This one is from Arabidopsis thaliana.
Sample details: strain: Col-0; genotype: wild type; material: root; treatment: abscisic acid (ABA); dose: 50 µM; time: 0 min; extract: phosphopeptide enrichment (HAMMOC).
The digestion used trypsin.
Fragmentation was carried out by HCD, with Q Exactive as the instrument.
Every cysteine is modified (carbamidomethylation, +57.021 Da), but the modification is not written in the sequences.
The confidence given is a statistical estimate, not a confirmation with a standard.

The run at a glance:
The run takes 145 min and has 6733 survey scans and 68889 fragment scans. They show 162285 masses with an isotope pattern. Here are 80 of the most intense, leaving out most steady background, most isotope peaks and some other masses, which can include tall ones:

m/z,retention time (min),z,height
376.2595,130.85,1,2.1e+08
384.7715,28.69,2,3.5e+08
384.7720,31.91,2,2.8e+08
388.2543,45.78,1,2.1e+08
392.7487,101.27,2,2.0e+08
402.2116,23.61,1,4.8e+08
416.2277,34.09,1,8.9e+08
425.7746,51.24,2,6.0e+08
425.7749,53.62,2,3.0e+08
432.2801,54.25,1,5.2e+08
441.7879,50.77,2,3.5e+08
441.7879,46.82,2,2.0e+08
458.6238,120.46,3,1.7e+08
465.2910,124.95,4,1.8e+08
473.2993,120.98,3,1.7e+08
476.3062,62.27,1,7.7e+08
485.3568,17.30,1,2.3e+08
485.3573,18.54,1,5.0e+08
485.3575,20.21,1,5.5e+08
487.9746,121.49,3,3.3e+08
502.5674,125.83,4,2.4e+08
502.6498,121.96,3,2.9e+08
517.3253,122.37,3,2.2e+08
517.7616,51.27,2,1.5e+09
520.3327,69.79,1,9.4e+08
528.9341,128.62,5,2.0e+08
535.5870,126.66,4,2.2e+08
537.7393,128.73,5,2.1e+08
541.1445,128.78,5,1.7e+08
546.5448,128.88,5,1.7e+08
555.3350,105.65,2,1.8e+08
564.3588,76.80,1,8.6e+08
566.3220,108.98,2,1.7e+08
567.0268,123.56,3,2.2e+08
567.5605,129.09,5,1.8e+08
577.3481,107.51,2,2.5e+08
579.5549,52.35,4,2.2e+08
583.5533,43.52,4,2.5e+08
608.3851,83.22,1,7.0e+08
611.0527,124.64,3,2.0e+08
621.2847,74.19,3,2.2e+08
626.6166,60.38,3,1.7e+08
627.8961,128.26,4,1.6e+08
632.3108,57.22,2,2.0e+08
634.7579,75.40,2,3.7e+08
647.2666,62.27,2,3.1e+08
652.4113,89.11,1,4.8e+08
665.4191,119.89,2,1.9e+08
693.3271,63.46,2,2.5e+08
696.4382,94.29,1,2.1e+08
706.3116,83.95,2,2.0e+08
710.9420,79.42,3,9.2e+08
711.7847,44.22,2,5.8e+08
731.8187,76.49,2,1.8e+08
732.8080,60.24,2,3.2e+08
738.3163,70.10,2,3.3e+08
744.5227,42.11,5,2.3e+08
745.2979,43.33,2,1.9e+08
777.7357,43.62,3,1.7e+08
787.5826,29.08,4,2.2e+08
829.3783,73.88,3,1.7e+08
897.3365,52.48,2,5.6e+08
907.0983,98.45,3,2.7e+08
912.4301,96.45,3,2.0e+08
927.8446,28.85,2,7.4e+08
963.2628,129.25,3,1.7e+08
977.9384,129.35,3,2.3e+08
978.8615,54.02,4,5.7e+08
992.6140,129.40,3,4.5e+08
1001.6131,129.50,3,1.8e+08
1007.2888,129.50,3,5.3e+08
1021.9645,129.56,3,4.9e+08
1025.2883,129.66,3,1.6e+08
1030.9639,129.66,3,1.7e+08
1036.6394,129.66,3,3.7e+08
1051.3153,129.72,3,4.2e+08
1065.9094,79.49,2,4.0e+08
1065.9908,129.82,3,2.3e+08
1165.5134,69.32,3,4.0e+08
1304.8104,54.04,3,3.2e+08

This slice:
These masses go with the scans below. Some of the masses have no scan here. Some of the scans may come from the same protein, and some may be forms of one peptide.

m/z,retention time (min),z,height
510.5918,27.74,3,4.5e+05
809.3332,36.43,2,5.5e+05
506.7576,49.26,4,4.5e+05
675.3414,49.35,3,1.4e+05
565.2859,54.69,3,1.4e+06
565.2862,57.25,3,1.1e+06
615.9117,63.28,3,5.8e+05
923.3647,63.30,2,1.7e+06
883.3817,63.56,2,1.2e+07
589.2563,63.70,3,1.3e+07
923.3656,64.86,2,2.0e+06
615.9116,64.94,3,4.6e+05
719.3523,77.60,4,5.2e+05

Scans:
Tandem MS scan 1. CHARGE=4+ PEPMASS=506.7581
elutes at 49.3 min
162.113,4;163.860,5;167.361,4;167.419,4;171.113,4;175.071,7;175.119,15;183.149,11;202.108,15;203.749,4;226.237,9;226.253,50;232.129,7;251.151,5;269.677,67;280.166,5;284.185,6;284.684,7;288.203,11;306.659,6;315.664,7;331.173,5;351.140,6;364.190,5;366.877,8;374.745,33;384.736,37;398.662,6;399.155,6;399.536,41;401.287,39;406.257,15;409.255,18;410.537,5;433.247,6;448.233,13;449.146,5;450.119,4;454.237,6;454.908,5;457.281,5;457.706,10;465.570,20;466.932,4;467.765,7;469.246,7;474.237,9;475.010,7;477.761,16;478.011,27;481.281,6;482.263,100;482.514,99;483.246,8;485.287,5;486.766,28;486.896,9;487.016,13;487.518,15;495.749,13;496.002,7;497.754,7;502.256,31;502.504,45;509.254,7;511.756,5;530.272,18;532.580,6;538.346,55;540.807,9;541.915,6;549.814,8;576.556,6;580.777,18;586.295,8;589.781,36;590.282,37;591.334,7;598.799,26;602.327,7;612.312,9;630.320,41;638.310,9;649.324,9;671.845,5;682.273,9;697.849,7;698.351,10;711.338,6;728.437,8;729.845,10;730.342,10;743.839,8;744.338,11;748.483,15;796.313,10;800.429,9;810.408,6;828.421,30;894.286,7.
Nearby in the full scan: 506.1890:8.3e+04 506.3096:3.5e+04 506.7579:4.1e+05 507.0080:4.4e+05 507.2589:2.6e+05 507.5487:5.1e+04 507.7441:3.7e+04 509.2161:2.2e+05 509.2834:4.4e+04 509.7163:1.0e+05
Peptide call: SSRPTTPTHGSS(ph)PIHLLR
Confidence: fairly high, 95%
Assignments:
175.071 b2
175.119 y1
251.151 internal IH
269.677 y4++
288.203 y2
306.659 b6-H2O++
315.664 b6++
331.173 b3
364.190 b7++
374.745 y6++
399.536 y10+++
401.287 y3
409.255 y7-H3PO4++
465.570 y12+++
474.237 b9-H2O++
481.281 y9-H3PO4++
482.263 p-H3PO4++++
482.514 p-H3PO4++++ iso1
483.246 b9++
502.256 p-H2O++++
502.504 p-NH3++++
511.756 b10++
530.272 y9++
538.346 y4
541.915 b15+++
549.814 y10-H3PO4++
589.781 b12-H3PO4++
590.282 y10-NH3++
598.799 y10++
602.327 a6
612.312 b6-H2O
630.320 b6
638.310 b13-H3PO4++
649.324 y11++
697.849 y12++
698.351 y12++ iso1
743.839 b14++
744.338 b14++ iso1
748.483 y6
800.429 a8
810.408 b8-H2O
828.421 b8

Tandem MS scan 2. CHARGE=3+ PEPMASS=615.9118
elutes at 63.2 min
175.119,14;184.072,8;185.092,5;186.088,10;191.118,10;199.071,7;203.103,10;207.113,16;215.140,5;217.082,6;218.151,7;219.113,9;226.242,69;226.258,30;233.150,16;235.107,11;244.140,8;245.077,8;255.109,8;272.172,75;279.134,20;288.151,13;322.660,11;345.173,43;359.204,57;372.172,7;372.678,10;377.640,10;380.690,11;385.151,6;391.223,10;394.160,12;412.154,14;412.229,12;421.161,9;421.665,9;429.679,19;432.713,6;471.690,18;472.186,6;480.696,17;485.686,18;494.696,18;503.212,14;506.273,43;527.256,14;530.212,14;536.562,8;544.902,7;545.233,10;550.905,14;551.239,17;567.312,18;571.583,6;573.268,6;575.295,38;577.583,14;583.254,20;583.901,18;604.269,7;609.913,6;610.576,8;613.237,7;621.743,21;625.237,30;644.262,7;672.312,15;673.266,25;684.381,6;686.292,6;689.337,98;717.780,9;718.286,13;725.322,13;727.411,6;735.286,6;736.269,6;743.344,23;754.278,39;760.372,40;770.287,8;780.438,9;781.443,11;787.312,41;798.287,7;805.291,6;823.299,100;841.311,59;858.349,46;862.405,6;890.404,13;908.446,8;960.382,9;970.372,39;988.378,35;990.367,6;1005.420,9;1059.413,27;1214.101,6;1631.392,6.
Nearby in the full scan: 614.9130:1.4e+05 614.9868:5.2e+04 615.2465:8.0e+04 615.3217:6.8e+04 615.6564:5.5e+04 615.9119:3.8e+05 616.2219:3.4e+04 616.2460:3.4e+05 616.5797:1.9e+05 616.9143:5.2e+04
Peptide call: SRS(ph)VDESFANS(ph)FSPR
Confidence: fairly high, 95%
Assignments:
175.119 y1
185.092 internal SP
186.088 internal AN
191.118 internal FA-CO
199.071 internal ES-H2O
207.113 internal SF-CO
217.082 internal ES
219.113 internal FA
235.107 internal SF
244.140 b2
245.077 internal DE
272.172 y2
288.151 y5-H3PO4++
345.173 y6-H3PO4++
359.204 y3
372.172 b7-H3PO4++
377.640 b6++
380.690 y7-H3PO4++
385.151 y6-H2O++
394.160 y6++
412.154 b7-H2O++
412.229 b4-H3PO4
421.161 b7++
421.665 b7++ iso1
429.679 y7++
485.686 b8-H2O++
494.696 b8++
503.212 y8++
506.273 y4
527.256 b5-H3PO4
530.212 b9++
575.295 y5-H3PO4
583.254 p-H3PO4+++
609.913 p-H2O+++
621.743 b11-H3PO4++
625.237 b5
673.266 y5
689.337 y6-H3PO4
736.269 b6-H2O
754.278 b6
760.372 y7-H3PO4
770.287 y6-NH3
787.312 y6
823.299 b7-H2O
841.311 b7
858.349 y7
890.404 b8-H3PO4
960.382 a8
970.372 b8-H2O
988.378 b8
1005.420 y8
1059.413 b9

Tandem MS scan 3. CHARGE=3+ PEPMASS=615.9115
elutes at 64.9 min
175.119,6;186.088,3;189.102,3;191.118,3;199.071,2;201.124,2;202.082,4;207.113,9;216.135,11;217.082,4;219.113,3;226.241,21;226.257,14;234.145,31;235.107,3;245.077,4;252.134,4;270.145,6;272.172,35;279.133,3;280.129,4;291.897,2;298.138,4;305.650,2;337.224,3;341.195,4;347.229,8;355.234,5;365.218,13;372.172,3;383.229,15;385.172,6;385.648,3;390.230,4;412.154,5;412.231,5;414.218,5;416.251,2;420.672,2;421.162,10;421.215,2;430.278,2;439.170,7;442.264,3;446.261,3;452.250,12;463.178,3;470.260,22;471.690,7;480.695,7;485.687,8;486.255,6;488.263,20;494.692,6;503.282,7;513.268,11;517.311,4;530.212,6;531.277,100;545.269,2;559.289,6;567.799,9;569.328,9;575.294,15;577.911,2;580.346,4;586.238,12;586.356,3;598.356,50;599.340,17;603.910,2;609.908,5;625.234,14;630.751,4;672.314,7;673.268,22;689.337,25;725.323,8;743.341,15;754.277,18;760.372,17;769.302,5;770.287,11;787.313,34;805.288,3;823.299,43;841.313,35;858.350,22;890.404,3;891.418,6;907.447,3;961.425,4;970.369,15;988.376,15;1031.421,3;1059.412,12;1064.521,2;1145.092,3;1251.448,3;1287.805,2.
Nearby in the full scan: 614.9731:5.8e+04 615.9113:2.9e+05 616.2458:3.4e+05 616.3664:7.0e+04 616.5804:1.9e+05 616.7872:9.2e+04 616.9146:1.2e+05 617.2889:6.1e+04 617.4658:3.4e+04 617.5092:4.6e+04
The same precursor as scan 2, but 2 min later. A modification may sit on another residue here, which would move the fragments between the two sites. Recurring here: that scan's b8++, b9, b9++, y1, y2, y5, y6 and y7.
Peptide call: SRS(ph)VDESFANSFS(ph)PR
Confidence: low, 60%
Alternative assignments: S(ph)RSVDESFANSFS(ph)PR (very low, 35%)
The doubt is over which residue is modified.
Assignments for the leading candidate:
175.119 y1
186.088 internal AN
191.118 internal FA-CO
199.071 internal ES-H2O
202.082 internal NS
207.113 internal SF-CO
217.082 internal ES
219.113 internal FA
235.107 internal SF
245.077 internal DE
272.172 y2
341.195 y3-H3PO4
372.172 b7-H3PO4++
385.648 y6-NH3++
412.154 b7-H2O++
412.231 b4-H3PO4
420.672 y7-H2O++
421.162 b7++
439.170 y3
485.687 b8-H2O++
488.263 y4-H3PO4
494.692 b8++
530.212 b9++
575.294 y5-H3PO4
586.238 y4
609.908 p-H2O+++
625.234 b5
630.751 b11++
673.268 y5
689.337 y6-H3PO4
754.277 b6
760.372 y7-H3PO4
769.302 y6-H2O
770.287 y6-NH3
787.313 y6
823.299 b7-H2O
841.313 b7
858.350 y7
890.404 b8-H3PO4
907.447 y8-H3PO4
970.369 b8-H2O
988.376 b8
1031.421 a9
1059.412 b9

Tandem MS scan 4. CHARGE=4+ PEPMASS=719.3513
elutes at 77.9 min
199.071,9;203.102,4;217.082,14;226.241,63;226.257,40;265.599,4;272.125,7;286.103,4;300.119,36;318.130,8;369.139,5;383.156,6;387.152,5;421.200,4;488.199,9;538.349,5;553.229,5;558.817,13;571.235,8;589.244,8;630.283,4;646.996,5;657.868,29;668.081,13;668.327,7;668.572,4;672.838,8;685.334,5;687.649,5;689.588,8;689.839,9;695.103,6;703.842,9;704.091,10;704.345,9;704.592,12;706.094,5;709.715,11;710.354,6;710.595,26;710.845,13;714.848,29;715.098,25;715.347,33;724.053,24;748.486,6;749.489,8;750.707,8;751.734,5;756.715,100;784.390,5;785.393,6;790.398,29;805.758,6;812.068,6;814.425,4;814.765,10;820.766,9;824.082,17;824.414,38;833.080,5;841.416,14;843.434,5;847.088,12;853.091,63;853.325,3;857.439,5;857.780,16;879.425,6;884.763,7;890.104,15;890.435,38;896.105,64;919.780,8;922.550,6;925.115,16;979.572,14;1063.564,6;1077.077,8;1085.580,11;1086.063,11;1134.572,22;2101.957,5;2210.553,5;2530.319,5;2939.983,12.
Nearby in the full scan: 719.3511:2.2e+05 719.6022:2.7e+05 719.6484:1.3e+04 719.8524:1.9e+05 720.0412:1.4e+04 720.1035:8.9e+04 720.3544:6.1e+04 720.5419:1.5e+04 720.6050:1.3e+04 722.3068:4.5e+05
Peptide call: TSESTTPFSSRPTT(ph)PTHGSSPIHLLR
Confidence: low, 45%
Alternative assignments: TSESTTPFSS(ph)RPTTPTHGSSPIHLLR (very low, 20%); TSESTTPFS(ph)SRPTTPTHGSSPIHLLR (very low, 20%); TSESTTPFSSRPT(ph)TPTHGSSPIHLLR (very low, 10%)
The doubt is over which residue is modified.
Assignments for the leading candidate:
199.071 internal SE-H2O
203.102 internal TT
217.082 internal SE
272.125 internal SSP
300.119 b3-H2O
318.130 b3
387.152 b4-H2O
488.199 b5-H2O
538.349 y4
558.817 y10++
589.244 b6-H2O
657.868 y12++
714.848 p-H2O++++
715.098 p-NH3++++
715.347 p-NH3++++ iso1
748.486 y6
756.715 y20+++
790.398 y21+++
824.082 y22+++
824.414 y22+++ iso1
853.091 y23+++
896.105 y24+++
922.550 y8
925.115 y25+++
979.572 y9
1085.580 y20-H3PO4++
1134.572 y20++

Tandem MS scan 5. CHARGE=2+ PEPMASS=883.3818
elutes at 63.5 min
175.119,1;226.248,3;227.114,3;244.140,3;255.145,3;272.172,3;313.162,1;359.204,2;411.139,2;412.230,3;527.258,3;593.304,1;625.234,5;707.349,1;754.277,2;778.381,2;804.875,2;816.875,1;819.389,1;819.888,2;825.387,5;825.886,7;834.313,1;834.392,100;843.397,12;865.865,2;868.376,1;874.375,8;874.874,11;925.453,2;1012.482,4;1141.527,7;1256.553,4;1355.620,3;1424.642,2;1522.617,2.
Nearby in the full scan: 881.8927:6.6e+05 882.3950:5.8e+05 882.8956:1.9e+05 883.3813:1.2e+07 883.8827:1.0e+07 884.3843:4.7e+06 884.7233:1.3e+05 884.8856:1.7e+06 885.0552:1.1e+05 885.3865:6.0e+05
Against scan 2, this peptide measures about 79.96 Da lighter. Recurring here: that scan's b2, b5, b6, y1, y2 and y3. Moved by the same mass: that scan's y5 to 593.304, y6 to 707.349, y7 to 778.381, y8 to 925.453.
Peptide call: SRS(ph)VDESFANSFSPR
Confidence: high, 99%
Assignments:
175.119 y1
227.114 b2-NH3
244.140 b2
255.145 y2-NH3
272.172 y2
313.162 b3-H3PO4
359.204 y3
411.139 b3
412.230 b4-H3PO4
527.258 b5-H3PO4
593.304 y5
625.234 b5
707.349 y6
754.277 b6
778.381 y7
834.392 p-H3PO4++
874.375 p-H2O++
874.874 p-NH3++
925.453 y8
1012.482 y9
1141.527 y10
1256.553 y11
1355.620 y12
1424.642 y13-H3PO4
1522.617 y13

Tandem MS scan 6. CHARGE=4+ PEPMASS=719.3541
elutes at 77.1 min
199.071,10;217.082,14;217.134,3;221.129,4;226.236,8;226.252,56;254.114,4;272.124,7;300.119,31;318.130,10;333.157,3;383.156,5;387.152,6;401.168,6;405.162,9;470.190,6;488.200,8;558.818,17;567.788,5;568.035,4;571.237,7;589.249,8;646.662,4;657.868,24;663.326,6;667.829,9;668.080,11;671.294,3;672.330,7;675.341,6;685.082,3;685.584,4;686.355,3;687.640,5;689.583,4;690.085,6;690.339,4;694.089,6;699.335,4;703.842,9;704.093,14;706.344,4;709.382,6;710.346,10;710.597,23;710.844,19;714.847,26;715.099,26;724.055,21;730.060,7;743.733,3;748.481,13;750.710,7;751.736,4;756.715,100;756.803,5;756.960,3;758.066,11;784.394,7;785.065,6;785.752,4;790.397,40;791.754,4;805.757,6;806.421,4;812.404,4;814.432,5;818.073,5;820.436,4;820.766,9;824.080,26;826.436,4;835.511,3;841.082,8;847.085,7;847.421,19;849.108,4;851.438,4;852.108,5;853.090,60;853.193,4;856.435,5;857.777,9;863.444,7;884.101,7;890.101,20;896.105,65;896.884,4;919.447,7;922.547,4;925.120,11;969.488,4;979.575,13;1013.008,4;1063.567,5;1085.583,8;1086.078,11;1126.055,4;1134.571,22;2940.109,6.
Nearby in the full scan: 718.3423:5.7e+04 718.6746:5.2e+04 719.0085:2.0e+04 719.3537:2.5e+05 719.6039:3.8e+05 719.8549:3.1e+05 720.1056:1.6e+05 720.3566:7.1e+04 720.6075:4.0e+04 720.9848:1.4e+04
Peptide call: TSESTTPFSSRPTT(ph)PTHGSSPIHLLR
Confidence: medium, 75%
Alternative assignments: TSESTTPFSSRPT(ph)TPTHGSSPIHLLR (very low, 15%)
The doubt is over which residue is modified.
Assignments for the leading candidate:
199.071 internal SE-H2O
217.082 internal SE
254.114 internal SSP-H2O
272.124 internal SSP
300.119 b3-H2O
318.130 b3
387.152 b4-H2O
405.162 b4
488.200 b5-H2O
558.818 y10++
589.249 b6-H2O
657.868 y12++
672.330 y24++++
675.341 y18+++
694.089 y25++++
714.847 p-H2O++++
715.099 p-NH3++++
748.481 y6
756.715 y20+++
790.397 y21+++
824.080 y22+++
835.511 y7
847.421 y15++
853.090 y23+++
896.105 y24+++
922.547 y8
925.120 y25+++
979.575 y9
1085.583 y20-H3PO4++
1086.078 y20-H3PO4++ iso1
1126.055 y20-NH3++
1134.571 y20++

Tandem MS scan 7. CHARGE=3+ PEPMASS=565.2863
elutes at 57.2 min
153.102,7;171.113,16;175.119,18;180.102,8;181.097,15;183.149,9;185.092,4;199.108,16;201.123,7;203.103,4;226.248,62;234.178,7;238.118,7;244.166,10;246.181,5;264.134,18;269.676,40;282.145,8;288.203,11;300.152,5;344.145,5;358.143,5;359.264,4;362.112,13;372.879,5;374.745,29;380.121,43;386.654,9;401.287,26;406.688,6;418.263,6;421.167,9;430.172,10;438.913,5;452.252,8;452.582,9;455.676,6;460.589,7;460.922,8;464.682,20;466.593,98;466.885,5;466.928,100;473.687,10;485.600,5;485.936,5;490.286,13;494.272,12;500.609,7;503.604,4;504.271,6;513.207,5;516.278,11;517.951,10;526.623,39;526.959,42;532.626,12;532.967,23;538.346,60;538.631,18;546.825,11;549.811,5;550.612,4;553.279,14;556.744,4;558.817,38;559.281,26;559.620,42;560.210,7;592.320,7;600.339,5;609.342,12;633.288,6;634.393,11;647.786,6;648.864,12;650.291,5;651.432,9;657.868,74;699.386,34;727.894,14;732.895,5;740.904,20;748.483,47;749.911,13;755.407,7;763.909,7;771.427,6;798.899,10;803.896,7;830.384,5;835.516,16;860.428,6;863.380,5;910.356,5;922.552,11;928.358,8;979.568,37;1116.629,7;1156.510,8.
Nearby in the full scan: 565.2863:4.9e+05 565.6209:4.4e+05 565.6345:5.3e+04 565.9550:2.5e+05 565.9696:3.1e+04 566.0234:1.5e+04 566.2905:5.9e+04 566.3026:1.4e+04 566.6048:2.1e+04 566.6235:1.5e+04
Compared with scan 1, this peptide measures about 330.17 Da lighter. The peaks in common include that scan's y1, y2, y3, y4, y4++, y6 and y6++.
Peptide call: PTT(ph)PTHGSSPIHLLR
Confidence: high, 99%
Assignments:
171.113 a2
175.119 y1
181.097 b2-H2O
185.092 internal SP
199.108 b2
269.676 y4++
282.145 b3-H3PO4
288.203 y2
358.143 b6++
362.112 b3-H2O
374.745 y6++
380.121 b3
386.654 b7++
401.287 y3
418.263 y7++
421.167 b8-H2O++
430.172 b8++
438.913 y12+++
464.682 b9-H2O++
473.687 b9++
490.286 y9++
513.207 b10-H2O++
532.626 p-H3PO4+++
538.346 y4
549.811 y10-H2O++
558.817 y10++
559.281 p-H2O+++
559.620 p-H2O+++ iso1
560.210 b5-H2O
600.339 y11-H2O++
609.342 y11++
648.864 y12-H2O++
651.432 y5
657.868 y12++
699.386 y13-H3PO4++
748.483 y6
749.911 y14-H3PO4++
798.899 y14++
835.516 y7
922.552 y8
928.358 b9-H2O
979.568 y9
1116.629 y10
1156.510 b11

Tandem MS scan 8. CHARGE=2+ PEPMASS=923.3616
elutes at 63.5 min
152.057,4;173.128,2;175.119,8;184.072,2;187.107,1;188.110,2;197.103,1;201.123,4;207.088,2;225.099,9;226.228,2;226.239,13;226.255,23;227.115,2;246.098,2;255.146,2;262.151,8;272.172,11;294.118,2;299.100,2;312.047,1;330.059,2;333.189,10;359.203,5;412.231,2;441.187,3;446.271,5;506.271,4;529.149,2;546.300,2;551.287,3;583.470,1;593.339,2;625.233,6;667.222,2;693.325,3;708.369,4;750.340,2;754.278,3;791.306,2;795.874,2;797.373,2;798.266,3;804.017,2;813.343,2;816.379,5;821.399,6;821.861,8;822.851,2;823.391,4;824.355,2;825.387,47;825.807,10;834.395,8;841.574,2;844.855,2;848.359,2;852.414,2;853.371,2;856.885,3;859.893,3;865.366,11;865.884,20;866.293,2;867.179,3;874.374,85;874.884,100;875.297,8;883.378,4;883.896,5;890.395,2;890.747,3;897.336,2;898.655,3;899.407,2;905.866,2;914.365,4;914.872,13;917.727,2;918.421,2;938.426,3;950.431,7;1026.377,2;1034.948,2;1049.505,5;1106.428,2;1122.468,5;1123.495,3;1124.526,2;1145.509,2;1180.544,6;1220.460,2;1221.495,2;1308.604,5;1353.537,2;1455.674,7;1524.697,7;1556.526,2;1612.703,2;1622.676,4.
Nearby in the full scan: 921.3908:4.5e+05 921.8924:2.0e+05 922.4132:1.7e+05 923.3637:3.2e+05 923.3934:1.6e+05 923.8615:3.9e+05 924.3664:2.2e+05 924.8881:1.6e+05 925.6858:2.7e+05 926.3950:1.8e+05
Peptide call: SRS(ph)VDESFANS(ph)FSPR
Confidence: low, 50%
Alternative assignments: S(ph)RSVDESFANS(ph)FSPR (low, 40%)
The doubt is over which residue is modified.
Assignments for the leading candidate:
175.119 y1
227.115 b2-NH3
255.146 y2-NH3
272.172 y2
359.203 y3
412.231 b4-H3PO4
506.271 y4
625.233 b5
754.278 b6
874.374 p-H3PO4++
874.884 p-H3PO4++ iso1
890.395 b8-H3PO4
914.365 p-H2O++
1221.495 y10
1556.526 b13-H2O

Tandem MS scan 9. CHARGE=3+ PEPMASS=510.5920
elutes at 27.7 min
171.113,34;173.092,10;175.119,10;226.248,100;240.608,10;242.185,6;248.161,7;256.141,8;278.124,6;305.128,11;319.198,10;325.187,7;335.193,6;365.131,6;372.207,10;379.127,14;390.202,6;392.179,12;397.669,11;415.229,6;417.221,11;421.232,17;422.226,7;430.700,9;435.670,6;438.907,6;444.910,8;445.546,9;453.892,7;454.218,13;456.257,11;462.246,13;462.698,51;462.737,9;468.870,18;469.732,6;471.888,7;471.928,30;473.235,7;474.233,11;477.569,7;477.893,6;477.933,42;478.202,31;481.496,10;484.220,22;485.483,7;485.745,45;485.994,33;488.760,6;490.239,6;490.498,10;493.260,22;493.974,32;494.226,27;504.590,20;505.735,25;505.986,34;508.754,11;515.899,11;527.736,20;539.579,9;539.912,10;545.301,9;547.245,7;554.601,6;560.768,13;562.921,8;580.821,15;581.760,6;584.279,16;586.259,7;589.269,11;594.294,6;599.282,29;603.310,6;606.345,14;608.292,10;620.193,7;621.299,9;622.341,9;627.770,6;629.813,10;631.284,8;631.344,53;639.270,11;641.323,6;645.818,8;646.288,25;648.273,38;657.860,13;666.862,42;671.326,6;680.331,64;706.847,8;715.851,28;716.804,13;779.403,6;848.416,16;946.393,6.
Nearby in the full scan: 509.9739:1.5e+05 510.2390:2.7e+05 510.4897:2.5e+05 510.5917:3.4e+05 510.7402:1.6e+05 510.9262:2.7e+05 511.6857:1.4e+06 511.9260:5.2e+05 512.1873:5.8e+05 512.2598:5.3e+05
Peptide call: VATALKS(ph)WHHTAK
Confidence: high, 99%
Assignments:
171.113 b2
319.198 y3
325.187 b4-H2O
390.202 y6++
453.892 y11+++
456.257 y4
477.569 y12+++
477.933 p-H3PO4+++
488.760 y8-H3PO4++
504.590 p-H2O+++
545.301 y9-H3PO4++
580.821 y10-H3PO4++
594.294 y9++
621.299 y10-NH3++
629.813 y10++
631.344 y11-H3PO4++
666.862 y12-H3PO4++
671.326 y11-H2O++
680.331 y11++
706.847 y12-H2O++
715.851 y12++
779.403 y6
848.416 y7-H3PO4
946.393 y7

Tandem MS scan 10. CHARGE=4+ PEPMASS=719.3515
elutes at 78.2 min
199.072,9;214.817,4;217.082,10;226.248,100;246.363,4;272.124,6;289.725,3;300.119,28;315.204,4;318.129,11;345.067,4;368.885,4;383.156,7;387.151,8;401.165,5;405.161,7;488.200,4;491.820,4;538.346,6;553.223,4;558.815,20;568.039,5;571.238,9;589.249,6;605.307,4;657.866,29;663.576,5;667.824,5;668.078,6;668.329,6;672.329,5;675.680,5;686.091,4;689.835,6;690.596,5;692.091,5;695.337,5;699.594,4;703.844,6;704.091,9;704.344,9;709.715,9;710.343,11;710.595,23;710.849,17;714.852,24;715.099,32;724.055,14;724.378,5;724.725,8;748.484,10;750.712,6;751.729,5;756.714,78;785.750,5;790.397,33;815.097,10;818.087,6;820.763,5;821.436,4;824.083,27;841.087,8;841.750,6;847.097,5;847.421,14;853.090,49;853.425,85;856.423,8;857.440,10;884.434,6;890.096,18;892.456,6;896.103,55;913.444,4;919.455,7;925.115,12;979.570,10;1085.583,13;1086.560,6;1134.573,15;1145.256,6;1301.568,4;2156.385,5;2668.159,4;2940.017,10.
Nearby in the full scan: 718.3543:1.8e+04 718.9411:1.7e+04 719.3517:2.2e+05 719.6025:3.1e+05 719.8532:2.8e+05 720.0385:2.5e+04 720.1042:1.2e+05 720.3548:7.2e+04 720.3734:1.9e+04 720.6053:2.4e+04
Compared with scan 7, this peptide measures about 1180.54 Da heavier. Shared peaks include that scan's y4, y6, y9, y10++ and y12++.
Peptide call: TSESTTPFSSRPTT(ph)PTHGSSPIHLLR
Confidence: medium, 70%
Alternative assignments: TSESTTPFSSRPT(ph)TPTHGSSPIHLLR (very low, 15%)
The doubt is over which residue is modified.
Assignments for the leading candidate:
199.072 internal SE-H2O
217.082 internal SE
272.124 internal SSP
300.119 b3-H2O
318.129 b3
387.151 b4-H2O
405.161 b4
488.200 b5-H2O
538.346 y4
558.815 y10++
589.249 b6-H2O
657.866 y12++
672.329 y24++++
714.852 p-H2O++++
715.099 p-NH3++++
748.484 y6
756.714 y20+++
790.397 y21+++
824.083 y22+++
847.421 y15++
853.090 y23+++
853.425 y23+++ iso1
896.103 y24+++
925.115 y25+++
979.570 y9
1085.583 y20-H3PO4++
1134.573 y20++

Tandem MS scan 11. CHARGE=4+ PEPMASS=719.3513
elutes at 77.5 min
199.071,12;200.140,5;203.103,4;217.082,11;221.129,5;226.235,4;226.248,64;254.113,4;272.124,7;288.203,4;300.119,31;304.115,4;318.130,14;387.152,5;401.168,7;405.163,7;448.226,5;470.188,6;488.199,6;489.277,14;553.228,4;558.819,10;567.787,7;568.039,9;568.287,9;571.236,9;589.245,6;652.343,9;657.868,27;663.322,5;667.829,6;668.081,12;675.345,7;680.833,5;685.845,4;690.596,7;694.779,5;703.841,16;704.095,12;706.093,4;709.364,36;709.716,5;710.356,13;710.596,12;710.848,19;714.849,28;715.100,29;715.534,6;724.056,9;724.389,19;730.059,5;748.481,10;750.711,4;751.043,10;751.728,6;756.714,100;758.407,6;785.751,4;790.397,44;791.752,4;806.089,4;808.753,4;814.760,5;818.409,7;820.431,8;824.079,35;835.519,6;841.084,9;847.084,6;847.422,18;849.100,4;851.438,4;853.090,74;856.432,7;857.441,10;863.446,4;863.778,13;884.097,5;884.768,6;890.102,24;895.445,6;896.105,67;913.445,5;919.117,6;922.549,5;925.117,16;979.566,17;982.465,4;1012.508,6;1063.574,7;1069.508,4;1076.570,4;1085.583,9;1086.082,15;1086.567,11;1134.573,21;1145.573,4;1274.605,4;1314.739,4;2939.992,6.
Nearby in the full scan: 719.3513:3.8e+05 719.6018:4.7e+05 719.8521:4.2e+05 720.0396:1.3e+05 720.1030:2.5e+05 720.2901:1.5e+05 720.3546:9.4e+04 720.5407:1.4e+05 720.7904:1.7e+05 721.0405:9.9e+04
Relative to scan 7, the neutral mass is about 1180.54 Da heavier. The peaks in common include scan 7's y2, y6, y7, y8, y9, y10++ and y12++.
Peptide call: TSESTTPFSSRPTT(ph)PTHGSSPIHLLR
Confidence: medium, 75%
Alternative assignments: TSESTTPFSSRPT(ph)TPTHGSSPIHLLR (very low, 15%)
The doubt is over which residue is modified.
Assignments for the leading candidate:
199.071 internal SE-H2O
203.103 internal TT
217.082 internal SE
254.113 internal SSP-H2O
272.124 internal SSP
288.203 y2
300.119 b3-H2O
304.115 internal SES
318.130 b3
387.152 b4-H2O
405.163 b4
488.199 b5-H2O
558.819 y10++
589.245 b6-H2O
657.868 y12++
675.345 y18+++
714.849 p-H2O++++
715.100 p-NH3++++
748.481 y6
756.714 y20+++
790.397 y21+++
824.079 y22+++
835.519 y7
847.422 y15++
853.090 y23+++
896.105 y24+++
922.549 y8
925.117 y25+++
979.566 y9
1012.508 y18++
1085.583 y20-H3PO4++
1086.082 y20-H3PO4++ iso1
1134.573 y20++
1314.739 y12

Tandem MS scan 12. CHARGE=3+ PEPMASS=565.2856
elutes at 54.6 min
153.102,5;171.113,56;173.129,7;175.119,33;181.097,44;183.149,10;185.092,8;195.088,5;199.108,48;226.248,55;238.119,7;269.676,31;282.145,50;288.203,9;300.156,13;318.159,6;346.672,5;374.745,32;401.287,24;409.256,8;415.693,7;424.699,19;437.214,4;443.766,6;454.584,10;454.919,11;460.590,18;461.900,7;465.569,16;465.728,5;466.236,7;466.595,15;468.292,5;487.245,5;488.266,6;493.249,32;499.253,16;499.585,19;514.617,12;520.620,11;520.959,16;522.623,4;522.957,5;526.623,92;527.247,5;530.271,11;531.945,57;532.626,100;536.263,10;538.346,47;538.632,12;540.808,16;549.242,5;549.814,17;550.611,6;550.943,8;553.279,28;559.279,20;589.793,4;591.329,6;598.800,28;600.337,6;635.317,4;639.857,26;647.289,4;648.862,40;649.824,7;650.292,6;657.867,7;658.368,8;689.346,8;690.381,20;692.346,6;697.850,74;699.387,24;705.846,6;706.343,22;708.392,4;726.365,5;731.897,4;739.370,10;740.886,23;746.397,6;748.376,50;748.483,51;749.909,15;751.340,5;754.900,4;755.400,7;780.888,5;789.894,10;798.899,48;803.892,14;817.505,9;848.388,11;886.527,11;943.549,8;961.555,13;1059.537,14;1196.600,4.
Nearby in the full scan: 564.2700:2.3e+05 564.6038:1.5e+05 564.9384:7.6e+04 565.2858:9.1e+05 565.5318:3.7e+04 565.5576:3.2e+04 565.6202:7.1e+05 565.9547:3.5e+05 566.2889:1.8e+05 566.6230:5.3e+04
Same precursor as scan 7, but 3 min earlier. A modification may sit on another residue here, which would move the fragments between the two sites. Shared peaks include scan 7's y1, y2, y3, y4, y4++, y6, y6++ and y14++.
Peptide call: PTTPTHGSS(ph)PIHLLR
Confidence: high, 98%
Assignments:
171.113 a2
175.119 y1
181.097 b2-H2O
195.088 internal HG
199.108 b2
269.676 y4++
282.145 b3-H2O
288.203 y2
300.156 b3
318.159 b6++
346.672 b7++
374.745 y6++
401.287 y3
409.256 y7-H3PO4++
424.699 b9-H3PO4++
437.214 internal TPTH
465.569 y12+++
493.249 y8-NH3++
499.253 y13+++
499.585 y13+++ iso1
530.271 y9++
532.626 p-H3PO4+++
538.346 y4
549.814 y10-H3PO4++
559.279 p-H2O+++
589.793 y10-H2O++
598.800 y10++
600.337 y11-H3PO4++
635.317 b6
647.289 b12++
648.862 y12-H3PO4++
697.850 y12++
699.387 y13-H3PO4++
739.370 y13-H2O++
748.376 y13++
748.483 y6
749.909 y14-H3PO4++
789.894 y14-H2O++
798.899 y14++
817.505 y7-H3PO4
848.388 b9-H3PO4
961.555 y9-H3PO4
1059.537 y9
1196.600 y10

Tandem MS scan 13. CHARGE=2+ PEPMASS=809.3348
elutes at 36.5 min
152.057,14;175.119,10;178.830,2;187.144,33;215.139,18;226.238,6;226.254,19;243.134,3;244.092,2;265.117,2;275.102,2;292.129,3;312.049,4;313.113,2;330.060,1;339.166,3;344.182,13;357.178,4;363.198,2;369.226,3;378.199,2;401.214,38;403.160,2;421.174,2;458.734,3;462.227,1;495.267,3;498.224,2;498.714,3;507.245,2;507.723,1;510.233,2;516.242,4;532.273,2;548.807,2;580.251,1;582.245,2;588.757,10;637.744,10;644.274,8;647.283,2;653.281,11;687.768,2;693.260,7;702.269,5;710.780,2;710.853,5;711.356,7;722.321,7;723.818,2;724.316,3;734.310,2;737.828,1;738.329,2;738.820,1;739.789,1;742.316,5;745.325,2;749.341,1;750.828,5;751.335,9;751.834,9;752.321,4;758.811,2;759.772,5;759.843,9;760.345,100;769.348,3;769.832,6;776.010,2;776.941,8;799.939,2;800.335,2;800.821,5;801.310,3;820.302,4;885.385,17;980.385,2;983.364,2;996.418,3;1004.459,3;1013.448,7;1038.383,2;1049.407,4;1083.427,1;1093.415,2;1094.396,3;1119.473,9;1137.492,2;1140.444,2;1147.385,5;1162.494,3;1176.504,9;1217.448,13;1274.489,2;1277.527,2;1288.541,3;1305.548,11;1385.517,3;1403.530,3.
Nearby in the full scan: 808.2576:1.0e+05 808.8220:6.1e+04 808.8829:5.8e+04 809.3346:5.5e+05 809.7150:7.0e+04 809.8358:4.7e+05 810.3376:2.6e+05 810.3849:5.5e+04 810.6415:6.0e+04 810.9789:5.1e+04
Peptide call: TIEYQYS(ph)HDPER
Confidence: high, 99%
Assignments:
175.119 y1
187.144 a2
215.139 b2
243.134 internal IE
292.129 internal YQ
344.182 b3
401.214 y3
403.160 internal EYQ-H2O
421.174 internal EYQ
507.245 b4
516.242 y4
588.757 y9-H3PO4++
637.744 y9++
653.281 y10-H3PO4++
693.260 y10-H2O++
702.269 y10++
722.321 y6-H3PO4
758.811 y11++
760.345 p-H3PO4++
800.335 p-H2O++
800.821 p-NH3++
820.302 y6
885.385 y7-H3PO4
983.364 y7
1013.448 y8-H3PO4
1093.415 y8-H2O
1094.396 y8-NH3
1119.473 b9-H3PO4
1176.504 y9-H3PO4
1217.448 b9
1274.489 y9
1305.548 y10-H3PO4
1385.517 y10-H2O
1403.530 y10

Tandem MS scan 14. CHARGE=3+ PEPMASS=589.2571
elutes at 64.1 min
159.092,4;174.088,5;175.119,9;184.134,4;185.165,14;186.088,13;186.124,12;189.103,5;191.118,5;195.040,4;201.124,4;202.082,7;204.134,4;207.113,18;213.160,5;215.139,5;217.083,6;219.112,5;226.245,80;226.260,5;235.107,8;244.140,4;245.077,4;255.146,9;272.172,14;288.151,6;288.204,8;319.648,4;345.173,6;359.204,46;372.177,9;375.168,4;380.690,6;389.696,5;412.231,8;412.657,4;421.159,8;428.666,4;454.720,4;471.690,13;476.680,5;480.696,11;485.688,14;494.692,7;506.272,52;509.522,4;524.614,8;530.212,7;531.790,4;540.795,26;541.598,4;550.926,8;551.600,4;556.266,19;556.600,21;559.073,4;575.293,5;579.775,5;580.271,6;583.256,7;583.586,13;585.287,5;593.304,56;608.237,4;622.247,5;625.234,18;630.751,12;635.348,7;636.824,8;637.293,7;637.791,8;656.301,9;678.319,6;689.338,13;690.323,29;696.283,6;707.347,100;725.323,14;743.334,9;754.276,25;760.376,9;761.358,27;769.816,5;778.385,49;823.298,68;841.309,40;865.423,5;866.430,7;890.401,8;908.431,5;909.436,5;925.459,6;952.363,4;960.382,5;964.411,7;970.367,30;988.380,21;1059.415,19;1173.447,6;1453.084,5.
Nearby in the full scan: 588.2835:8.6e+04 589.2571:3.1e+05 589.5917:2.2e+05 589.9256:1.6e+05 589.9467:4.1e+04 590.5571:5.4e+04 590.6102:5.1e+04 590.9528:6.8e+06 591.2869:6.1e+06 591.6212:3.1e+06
The same neutral mass as scan 5, at another charge. The peaks in common include scan 5's b6, y1, y2, y3, y5, y6, y7 and y8.
Peptide call: SRS(ph)VDESFANSFSPR
Confidence: fairly high, 90%
Alternative assignments: S(ph)RSVDESFANSFSPR (very low, 10%)
The doubt is over which residue is modified.
Assignments for the leading candidate:
174.088 internal NS-CO
175.119 y1
186.088 internal AN
191.118 internal FA-CO
202.082 internal NS
207.113 internal SF-CO
217.083 internal ES
219.112 internal FA
235.107 internal SF
244.140 b2
245.077 internal DE
255.146 y2-NH3
272.172 y2
288.151 y5-H2O++
345.173 y6-H2O++
359.204 y3
380.690 y7-H2O++
389.696 y7++
412.231 b4-H3PO4
421.159 b7++
454.720 y8-NH3++
485.688 b8-H2O++
494.692 b8++
506.272 y4
530.212 b9++
556.600 p-H3PO4+++
575.293 y5-H2O
583.256 p-H2O+++
583.586 p-NH3+++
593.304 y5
625.234 b5
630.751 b11++
656.301 b6-H3PO4
678.319 y12++
689.338 y6-H2O
690.323 y6-NH3
707.347 y6
743.334 b7-H3PO4
754.276 b6
760.376 y7-H2O
761.358 y7-NH3
778.385 y7
823.298 b7-H2O
841.309 b7
890.401 b8-H3PO4
908.431 y8-NH3
909.436 y8-NH3 iso1
925.459 y8
960.382 a8
970.367 b8-H2O
988.380 b8
1059.415 b9
1173.447 b10

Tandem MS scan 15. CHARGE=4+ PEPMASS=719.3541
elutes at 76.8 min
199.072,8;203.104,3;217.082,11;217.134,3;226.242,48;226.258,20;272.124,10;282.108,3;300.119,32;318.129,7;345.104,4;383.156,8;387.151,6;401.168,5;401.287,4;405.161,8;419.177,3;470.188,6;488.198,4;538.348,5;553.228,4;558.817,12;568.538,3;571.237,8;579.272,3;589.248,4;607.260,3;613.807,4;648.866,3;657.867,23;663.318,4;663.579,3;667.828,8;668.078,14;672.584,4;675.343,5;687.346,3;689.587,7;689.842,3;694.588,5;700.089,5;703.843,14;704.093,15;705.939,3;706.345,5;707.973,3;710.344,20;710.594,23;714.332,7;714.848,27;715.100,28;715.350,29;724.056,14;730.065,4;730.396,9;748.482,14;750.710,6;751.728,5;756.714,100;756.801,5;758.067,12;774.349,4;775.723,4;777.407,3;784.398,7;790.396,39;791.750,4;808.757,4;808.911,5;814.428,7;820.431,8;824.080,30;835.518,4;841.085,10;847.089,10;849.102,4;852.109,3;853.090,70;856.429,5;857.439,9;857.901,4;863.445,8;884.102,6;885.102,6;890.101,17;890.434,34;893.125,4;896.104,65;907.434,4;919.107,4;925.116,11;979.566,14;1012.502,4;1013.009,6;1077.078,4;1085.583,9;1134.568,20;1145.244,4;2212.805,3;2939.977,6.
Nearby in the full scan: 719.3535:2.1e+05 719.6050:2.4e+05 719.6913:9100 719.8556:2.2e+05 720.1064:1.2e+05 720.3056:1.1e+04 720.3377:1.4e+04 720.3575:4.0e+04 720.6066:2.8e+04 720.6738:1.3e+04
Peptide call: TSESTTPFSSRPTT(ph)PTHGSSPIHLLR
Confidence: low, 40%
Alternative assignments: TSESTTPFSS(ph)RPTTPTHGSSPIHLLR (very low, 20%); TSESTTPFS(ph)SRPTTPTHGSSPIHLLR (very low, 20%); TSESTTPFSSRPT(ph)TPTHGSSPIHLLR (very low, 10%)
The doubt is over which residue is modified.
Assignments for the leading candidate:
199.072 internal SE-H2O
203.104 internal TT
217.082 internal SE
272.124 internal SSP
300.119 b3-H2O
318.129 b3
387.151 b4-H2O
401.287 y3
405.161 b4
419.177 internal ESTT
488.198 b5-H2O
538.348 y4
558.817 y10++
589.248 b6-H2O
607.260 b6
648.866 y12-H2O++
657.867 y12++
675.343 y18+++
714.848 p-H2O++++
715.100 p-NH3++++
715.350 p-NH3++++ iso1
748.482 y6
756.714 y20+++
790.396 y21+++
824.080 y22+++
835.518 y7
853.090 y23+++
896.104 y24+++
925.116 y25+++
979.566 y9
1012.502 y18++
1013.009 y18++ iso1
1085.583 y20-H3PO4++
1134.568 y20++

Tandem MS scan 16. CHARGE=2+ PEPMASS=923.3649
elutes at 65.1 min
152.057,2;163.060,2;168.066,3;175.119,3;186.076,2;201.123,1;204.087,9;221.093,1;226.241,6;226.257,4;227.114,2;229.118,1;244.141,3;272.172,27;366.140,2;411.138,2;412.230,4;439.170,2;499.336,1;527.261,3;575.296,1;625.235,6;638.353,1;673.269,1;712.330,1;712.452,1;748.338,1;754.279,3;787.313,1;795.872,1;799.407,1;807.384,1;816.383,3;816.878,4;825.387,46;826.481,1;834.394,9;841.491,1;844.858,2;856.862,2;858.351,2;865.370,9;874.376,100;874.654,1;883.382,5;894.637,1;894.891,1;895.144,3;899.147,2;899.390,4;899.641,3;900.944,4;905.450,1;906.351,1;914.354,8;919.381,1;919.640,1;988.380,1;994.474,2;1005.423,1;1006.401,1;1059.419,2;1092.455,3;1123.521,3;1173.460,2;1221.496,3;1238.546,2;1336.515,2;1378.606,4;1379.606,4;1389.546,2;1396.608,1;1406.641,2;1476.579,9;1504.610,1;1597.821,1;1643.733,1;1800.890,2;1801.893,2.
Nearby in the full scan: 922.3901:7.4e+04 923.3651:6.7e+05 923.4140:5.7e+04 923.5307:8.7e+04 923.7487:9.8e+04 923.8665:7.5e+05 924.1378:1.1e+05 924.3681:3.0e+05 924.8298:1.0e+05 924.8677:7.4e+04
The same neutral mass as scan 2, at another charge, but 2 min later. A modification may sit on another residue here, which would move the fragments between the two sites. Recurring here: that scan's b8, b9, y1, y2, y5, y6, y7 and y8.
Peptide call: SRS(ph)VDESFANSFS(ph)PR
Confidence: fairly high, 95%
Assignments:
175.119 y1
227.114 b2-NH3
244.141 b2
272.172 y2
411.138 b3
412.230 b4-H3PO4
439.170 y3
527.261 b5-H3PO4
575.296 y5-H3PO4
625.235 b5
673.269 y5
754.279 b6
787.313 y6
858.351 y7
874.376 p-H3PO4++
914.354 p-H2O++
988.380 b8
994.474 y9-H3PO4
1005.423 y8
1059.419 b9
1092.455 y9
1123.521 y10-H3PO4
1173.460 b10
1221.496 y10
1238.546 y11-H3PO4
1336.515 y11
1389.546 b12-H2O
1476.579 b13-H3PO4
1504.610 y13-H3PO4

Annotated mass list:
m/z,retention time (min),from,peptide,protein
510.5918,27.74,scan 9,VATALKS(ph)WHHTAK,MLO6
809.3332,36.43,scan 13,TIEYQYS(ph)HDPER,MLO6
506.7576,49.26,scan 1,SSRPTTPTHGSS(ph)PIHLLR,MLO6
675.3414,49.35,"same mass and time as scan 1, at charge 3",SSRPTTPTHGSS(ph)PIHLLR,MLO6
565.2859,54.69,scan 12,PTTPTHGSS(ph)PIHLLR,MLO6
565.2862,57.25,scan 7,PTT(ph)PTHGSSPIHLLR,MLO6
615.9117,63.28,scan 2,SRS(ph)VDESFANS(ph)FSPR,MLO6
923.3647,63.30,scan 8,SRS(ph)VDESFANS(ph)FSPR (site uncertain),MLO6
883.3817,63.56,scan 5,SRS(ph)VDESFANSFSPR,MLO6
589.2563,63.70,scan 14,SRS(ph)VDESFANSFSPR (site uncertain),MLO6
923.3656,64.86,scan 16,SRS(ph)VDESFANSFS(ph)PR,MLO6
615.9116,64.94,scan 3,SRS(ph)VDESFANSFS(ph)PR (site uncertain),MLO6
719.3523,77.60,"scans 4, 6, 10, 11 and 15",TSESTTPFSSRPTT(ph)PTHGSSPIHLLR (site uncertain),MLO6

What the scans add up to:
- Scans 1, 2, 3, 4, 5, 6, 7, 8, 9, 10, 11, 12, 13, 14, 15 and 16: 6 peptides of MLO-like protein 6 (MLO6, Q94KB7). These scans cover residues 198-209, 449-461, 469-494 and 501-515 of its 583 residues.